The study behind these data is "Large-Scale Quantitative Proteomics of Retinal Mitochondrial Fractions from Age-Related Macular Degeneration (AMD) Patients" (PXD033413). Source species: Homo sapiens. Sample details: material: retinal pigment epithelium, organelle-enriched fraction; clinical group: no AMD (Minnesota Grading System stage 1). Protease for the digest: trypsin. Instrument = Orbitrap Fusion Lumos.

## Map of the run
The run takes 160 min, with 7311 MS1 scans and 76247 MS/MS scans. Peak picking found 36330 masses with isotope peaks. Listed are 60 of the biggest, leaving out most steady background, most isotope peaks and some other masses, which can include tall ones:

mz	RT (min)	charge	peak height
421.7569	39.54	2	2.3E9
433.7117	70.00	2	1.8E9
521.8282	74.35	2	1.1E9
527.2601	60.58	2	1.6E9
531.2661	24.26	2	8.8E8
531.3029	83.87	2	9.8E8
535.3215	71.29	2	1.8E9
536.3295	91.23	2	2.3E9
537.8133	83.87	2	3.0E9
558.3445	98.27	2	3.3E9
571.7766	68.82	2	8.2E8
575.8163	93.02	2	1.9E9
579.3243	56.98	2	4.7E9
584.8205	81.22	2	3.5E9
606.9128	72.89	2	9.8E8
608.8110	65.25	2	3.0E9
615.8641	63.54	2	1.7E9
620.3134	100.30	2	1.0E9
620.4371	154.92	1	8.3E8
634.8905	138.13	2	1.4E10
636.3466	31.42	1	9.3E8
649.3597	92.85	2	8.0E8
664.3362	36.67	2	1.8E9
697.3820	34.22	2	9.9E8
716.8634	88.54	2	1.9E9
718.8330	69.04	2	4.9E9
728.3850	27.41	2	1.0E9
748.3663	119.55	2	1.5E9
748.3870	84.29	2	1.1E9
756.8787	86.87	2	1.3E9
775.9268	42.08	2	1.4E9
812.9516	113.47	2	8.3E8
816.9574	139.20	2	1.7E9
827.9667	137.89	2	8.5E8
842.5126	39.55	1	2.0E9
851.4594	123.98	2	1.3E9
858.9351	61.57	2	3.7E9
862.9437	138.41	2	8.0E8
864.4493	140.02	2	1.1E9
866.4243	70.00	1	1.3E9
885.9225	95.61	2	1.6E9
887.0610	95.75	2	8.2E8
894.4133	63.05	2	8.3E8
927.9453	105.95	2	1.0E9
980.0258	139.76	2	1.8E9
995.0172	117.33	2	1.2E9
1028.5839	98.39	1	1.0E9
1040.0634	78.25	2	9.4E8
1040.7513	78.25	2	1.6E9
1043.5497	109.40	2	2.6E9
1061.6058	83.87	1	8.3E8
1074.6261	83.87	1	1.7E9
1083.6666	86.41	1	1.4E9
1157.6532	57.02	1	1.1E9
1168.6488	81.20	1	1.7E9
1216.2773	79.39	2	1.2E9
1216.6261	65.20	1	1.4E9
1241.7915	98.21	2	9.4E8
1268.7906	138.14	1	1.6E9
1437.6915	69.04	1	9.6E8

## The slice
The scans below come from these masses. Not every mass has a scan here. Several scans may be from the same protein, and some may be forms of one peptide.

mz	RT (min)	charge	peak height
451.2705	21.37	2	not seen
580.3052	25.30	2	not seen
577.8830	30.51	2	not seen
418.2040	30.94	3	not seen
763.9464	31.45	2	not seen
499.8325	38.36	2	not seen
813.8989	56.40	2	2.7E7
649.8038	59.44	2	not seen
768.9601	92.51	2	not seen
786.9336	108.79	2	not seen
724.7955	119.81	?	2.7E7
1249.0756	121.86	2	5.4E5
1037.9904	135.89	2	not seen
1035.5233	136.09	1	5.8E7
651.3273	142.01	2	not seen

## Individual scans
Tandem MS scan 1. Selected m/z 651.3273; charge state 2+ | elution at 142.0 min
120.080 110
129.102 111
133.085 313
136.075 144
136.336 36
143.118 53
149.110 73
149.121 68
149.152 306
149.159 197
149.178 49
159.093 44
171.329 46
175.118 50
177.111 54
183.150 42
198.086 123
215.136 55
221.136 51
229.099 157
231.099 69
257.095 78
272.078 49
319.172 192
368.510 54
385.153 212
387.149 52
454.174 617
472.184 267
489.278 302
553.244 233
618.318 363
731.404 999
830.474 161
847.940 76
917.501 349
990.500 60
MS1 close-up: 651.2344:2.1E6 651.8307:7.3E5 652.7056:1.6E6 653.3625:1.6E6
Peak annotations:
y1	175.118
y3	319.172
y5	489.278
y6	618.318
y7	731.404
y8	830.474
y9	917.501
b2	257.095
b3	385.153
b4	472.184
b4-H2O	454.174
b5-H2O	553.244
a2	229.099
Interpretation: C[+39.9949]LQSVLEGLGSR
Confidence in the match: 75%
Lower-ranked matches: another sequence or form (25%)

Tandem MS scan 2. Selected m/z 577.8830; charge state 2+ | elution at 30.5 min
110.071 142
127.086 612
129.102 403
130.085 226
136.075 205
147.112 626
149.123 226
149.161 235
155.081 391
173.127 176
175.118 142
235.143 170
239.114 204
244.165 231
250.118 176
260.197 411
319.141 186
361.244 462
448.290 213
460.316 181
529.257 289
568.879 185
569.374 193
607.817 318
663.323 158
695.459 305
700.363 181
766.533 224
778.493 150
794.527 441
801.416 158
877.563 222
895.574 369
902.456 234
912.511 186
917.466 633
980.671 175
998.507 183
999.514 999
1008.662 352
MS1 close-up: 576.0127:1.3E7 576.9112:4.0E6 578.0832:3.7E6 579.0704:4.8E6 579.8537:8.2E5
Peak annotations:
y1	147.112
y2	260.197
y3	361.244
y4	460.316
b6	695.459
b7	794.527
b8	895.574
b8++	448.290
b9	1008.662
y1-H2O	129.102
y1-NH3	130.085
b8-H2O	877.563
a7	766.533
precursor-H2O++	568.879
precursor-NH3++	569.374
Interpretation: RKTPVIVTLK
Confidence in the match: 90%

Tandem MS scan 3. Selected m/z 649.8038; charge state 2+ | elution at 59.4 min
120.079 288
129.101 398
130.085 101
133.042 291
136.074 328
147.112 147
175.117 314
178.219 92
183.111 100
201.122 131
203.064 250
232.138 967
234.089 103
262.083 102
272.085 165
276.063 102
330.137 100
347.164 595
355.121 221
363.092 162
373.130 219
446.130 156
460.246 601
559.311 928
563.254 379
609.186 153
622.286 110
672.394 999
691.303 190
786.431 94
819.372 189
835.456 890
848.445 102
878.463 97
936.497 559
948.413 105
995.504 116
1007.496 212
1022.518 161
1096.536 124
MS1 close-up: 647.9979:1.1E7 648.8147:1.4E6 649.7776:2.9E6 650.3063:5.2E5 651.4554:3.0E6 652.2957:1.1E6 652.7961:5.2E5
Peak annotations:
y1	175.117
y2	232.138
y3	347.164
y4	460.246
y5	559.311
y6	672.394
y7	835.456
y8	936.497
y9	1096.536
b2	203.064
b3	363.092
y3-NH3	330.137
b4-H2O	446.130
b5-H2O	609.186
int C[+57.0215]T-CO	234.089
int C[+57.0215]T	262.083
int DC[+57.0215]	276.063
imm C(cam)	133.042
imm Y	136.074
Interpretation: SDC[+57.0215]TYIVLN[+0.9840]GR
Confidence in the match: 99%

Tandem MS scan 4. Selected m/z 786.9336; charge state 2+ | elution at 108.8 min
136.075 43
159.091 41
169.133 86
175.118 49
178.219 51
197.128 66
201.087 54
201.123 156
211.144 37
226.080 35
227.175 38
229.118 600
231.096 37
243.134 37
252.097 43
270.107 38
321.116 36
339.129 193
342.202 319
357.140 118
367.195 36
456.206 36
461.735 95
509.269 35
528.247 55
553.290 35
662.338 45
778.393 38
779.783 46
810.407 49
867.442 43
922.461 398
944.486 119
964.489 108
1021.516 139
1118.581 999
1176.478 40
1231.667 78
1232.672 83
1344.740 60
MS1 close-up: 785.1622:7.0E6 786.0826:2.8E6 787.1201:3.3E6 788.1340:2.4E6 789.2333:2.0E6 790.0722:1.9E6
Peak annotations:
y1	175.118
y6	662.338
y8	922.461
y8++	461.735
y10	1118.581
y11	1231.667
y12	1344.740
b2	229.118
b3	342.202
a2	201.123
int PV-CO	169.133
int PV	197.128
int EA	201.087
int LP	211.144
int IL	227.175
int TE	231.096
int EI	243.134
imm Y	136.075
y11 isotope	1232.672
Interpretation: VEILPVPYVTEASR
Confidence in the match: 99%

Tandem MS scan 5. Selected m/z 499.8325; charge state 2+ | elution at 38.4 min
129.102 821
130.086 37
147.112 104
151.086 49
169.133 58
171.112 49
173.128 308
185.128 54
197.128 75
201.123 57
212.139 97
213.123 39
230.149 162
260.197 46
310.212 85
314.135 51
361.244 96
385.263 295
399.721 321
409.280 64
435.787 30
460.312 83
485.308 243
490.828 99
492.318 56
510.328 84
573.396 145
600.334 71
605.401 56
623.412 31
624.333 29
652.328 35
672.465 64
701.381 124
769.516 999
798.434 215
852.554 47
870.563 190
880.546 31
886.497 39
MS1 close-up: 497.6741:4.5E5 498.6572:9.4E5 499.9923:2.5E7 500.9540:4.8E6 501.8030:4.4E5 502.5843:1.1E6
Relative to scan 2, the neutral mass is about 156.10 Da lighter. The peaks in common include that scan's y1, y2, y3 and y4. Moved by the same mass: scan 2's b9 to 852.554 (b8 here).
Peak annotations:
y1	147.112
y2	260.197
y3	361.244
y4	460.312
y5	573.396
y6	672.465
y7	769.516
y7++	385.263
y8	870.563
y8++	435.787
b2	230.149
b8	852.554
y1-H2O	129.102
y1-NH3	130.086
b2-H2O	212.139
b2-NH3	213.123
precursor-H2O++	490.828
int PV-CO	169.133
int VT-CO	173.128
int PV	197.128
int VT	201.123
int PVI	310.212
int PVIV	409.280
int PVIVT	510.328
int PVIVTL	623.412
Interpretation: KTPVIVTLK
Confidence in the match: 99%

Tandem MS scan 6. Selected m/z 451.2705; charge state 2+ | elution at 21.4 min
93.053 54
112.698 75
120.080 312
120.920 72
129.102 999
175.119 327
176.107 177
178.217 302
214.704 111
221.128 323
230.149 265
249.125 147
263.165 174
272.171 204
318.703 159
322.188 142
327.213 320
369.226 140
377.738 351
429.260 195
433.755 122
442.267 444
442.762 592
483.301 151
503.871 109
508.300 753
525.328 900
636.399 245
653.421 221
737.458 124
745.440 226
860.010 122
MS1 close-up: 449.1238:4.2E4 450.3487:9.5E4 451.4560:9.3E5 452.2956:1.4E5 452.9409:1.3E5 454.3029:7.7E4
Peak annotations:
y1	175.119
y2	272.171
y4	525.328
y4++	263.165
y5	653.421
y5++	327.213
y6++	377.738
b2	249.125
y4-NH3	508.300
y5-NH3	636.399
y5-NH3++	318.703
y6-NH3++	369.226
a2	221.128
precursor-H2O++	442.267
precursor-NH3++	442.762
int TK	230.149
int TKPR	483.301
imm F	120.080
Interpretation: FTKPRPR
Confidence in the match: 98%

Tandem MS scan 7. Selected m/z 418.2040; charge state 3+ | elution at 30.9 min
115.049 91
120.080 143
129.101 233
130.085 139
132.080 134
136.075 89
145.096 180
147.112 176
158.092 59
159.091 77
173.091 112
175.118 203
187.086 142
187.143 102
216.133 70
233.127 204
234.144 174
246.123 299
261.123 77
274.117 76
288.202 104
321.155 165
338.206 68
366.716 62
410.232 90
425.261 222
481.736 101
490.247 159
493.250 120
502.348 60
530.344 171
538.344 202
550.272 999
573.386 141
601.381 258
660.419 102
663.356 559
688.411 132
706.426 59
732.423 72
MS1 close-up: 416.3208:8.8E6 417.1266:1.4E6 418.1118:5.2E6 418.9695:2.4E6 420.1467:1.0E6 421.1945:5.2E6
Peak annotations:
y1	175.118
y2	288.202
y3	425.261
y4	538.344
y5++	338.206
y6	732.423
y6++	366.716
y7++	410.232
y8++	490.247
b2	274.117
y1-NH3	158.092
y8-NH3++	481.736
a2	246.123
imm W	159.091
Interpretation: SWC[+57.0215]SGHLHLR
Confidence in the match: 99%

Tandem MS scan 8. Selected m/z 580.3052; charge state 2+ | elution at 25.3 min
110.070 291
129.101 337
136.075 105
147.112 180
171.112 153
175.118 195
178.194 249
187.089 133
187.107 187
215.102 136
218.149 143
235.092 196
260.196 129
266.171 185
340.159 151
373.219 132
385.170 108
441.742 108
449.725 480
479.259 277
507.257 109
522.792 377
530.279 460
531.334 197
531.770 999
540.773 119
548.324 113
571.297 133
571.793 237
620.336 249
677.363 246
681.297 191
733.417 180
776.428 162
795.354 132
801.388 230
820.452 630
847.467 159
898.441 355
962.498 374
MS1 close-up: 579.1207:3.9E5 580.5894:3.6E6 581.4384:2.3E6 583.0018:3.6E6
Peak annotations:
y1	175.118
y5	507.257
y6	620.336
y7	733.417
y8	820.452
y9++	479.259
b3	340.159
precursor-H2O++	571.297
precursor-NH3++	571.793
imm H	110.070
Interpretation: TTHSLLSSGTR
Confidence in the match: 99%

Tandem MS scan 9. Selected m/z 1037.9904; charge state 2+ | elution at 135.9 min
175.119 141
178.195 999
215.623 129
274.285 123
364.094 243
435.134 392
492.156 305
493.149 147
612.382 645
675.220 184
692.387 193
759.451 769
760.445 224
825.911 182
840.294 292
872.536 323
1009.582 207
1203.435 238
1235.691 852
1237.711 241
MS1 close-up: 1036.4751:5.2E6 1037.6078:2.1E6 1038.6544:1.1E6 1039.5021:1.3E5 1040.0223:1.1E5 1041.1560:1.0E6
Peak annotations: no assignments
Interpretation: no reliable match

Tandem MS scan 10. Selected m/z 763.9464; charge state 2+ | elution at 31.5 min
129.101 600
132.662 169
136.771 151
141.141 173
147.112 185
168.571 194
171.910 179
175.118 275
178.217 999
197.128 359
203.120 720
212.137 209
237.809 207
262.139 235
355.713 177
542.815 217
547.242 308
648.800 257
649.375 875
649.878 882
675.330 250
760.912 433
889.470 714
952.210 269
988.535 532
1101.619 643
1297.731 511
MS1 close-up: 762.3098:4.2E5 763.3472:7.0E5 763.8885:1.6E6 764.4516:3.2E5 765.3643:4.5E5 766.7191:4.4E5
Relative to scan 5, the neutral mass is about 528.23 Da heavier. Moved by the same mass: that scan's y1 to 675.330 (y5 here), y3 to 889.470 (y7 here), y4 to 988.535 (y8 here), y5 to 1101.619 (y9 here), y7 to 1297.731 (y11 here).
Peak annotations:
y1	175.118
y4	547.242
y5	675.330
y7	889.470
y8	988.535
y9	1101.619
y11	1297.731
y11++	649.375
b2-H2O	212.137
int PV	197.128
y11++ isotope	649.878
Interpretation: KTPVIVTLKENER
Confidence in the match: 99%

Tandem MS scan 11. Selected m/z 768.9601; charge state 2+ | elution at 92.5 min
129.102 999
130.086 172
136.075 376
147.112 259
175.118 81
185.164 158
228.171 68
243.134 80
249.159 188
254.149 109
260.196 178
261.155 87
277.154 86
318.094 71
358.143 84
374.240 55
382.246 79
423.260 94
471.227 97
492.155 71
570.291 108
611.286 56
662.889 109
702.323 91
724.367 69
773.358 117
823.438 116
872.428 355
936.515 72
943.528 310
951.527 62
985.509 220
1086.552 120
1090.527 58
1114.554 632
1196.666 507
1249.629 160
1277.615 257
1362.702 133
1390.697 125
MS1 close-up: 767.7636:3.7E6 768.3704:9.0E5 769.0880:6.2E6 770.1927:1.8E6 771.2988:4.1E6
Peak annotations:
y1	147.112
y2	261.155
y3	374.240
y8	943.528
y11	1196.666
y12++	662.889
b9	951.527
y1-H2O	129.102
y1-NH3	130.086
a2	185.164
int PGV	254.149
int PME	358.143
int VKPG	382.246
int PMEI	471.227
int PMEIV	570.291
int PGVPME	611.286
Interpretation: IVKPGVPMEIVLNK
Confidence in the match: 99%

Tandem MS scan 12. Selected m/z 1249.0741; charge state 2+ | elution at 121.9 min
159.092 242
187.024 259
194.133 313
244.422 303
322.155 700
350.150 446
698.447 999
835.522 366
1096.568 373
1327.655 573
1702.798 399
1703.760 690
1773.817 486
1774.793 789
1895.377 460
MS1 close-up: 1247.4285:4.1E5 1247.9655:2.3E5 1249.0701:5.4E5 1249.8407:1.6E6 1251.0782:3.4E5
Peak annotations:
y6	698.447
y11	1327.655
y15	1702.798
y16	1773.817
b2	350.150
a2	322.155
imm W	159.092
Interpretation: WYFGGLASC[+57.0215]GAAC[+57.0215]C[+57.0215]THPLDLLK
Confidence in the match: 90%

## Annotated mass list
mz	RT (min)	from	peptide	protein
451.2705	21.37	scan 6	FTKPRPR	HYOU1
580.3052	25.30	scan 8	TTHSLLSSGTR	TRAPPC10
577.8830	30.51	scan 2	RKTPVIVTLK	HYOU1
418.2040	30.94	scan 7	SWC[+57.0215]SGHLHLR	PNPLA6
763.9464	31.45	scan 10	KTPVIVTLKENER	HYOU1
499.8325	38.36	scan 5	KTPVIVTLK	HYOU1
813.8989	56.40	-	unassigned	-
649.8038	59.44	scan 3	SDC[+57.0215]TYIVLN[+0.9840]GR	PNPLA6
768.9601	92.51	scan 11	IVKPGVPMEIVLNK	HYOU1
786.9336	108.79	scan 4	VEILPVPYVTEASR	CHPF
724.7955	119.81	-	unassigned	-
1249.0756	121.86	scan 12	WYFGGLASC[+57.0215]GAAC[+57.0215]C[+57.0215]THPLDLLK	SLC25A10
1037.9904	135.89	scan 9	unassigned	-
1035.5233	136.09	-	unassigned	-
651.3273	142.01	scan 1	C[+39.9949]LQSVLEGLGSR (uncertain)	CHPF, if the peptide is right

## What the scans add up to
- Scans 2, 5, 6, 10 and 11: 5 peptides of Hypoxia up-regulated protein 1 (HYOU1, Q9Y4L1). These scans cover residues 49-62, 66-79 and 911-917 of its 999 residues.
- Scans 3 and 7: 2 peptides of Patatin-like phospholipase domain-containing protein 6 (PNPLA6, Q8IY17). These scans cover residues 663-673 and 926-935 of its 1375 residues.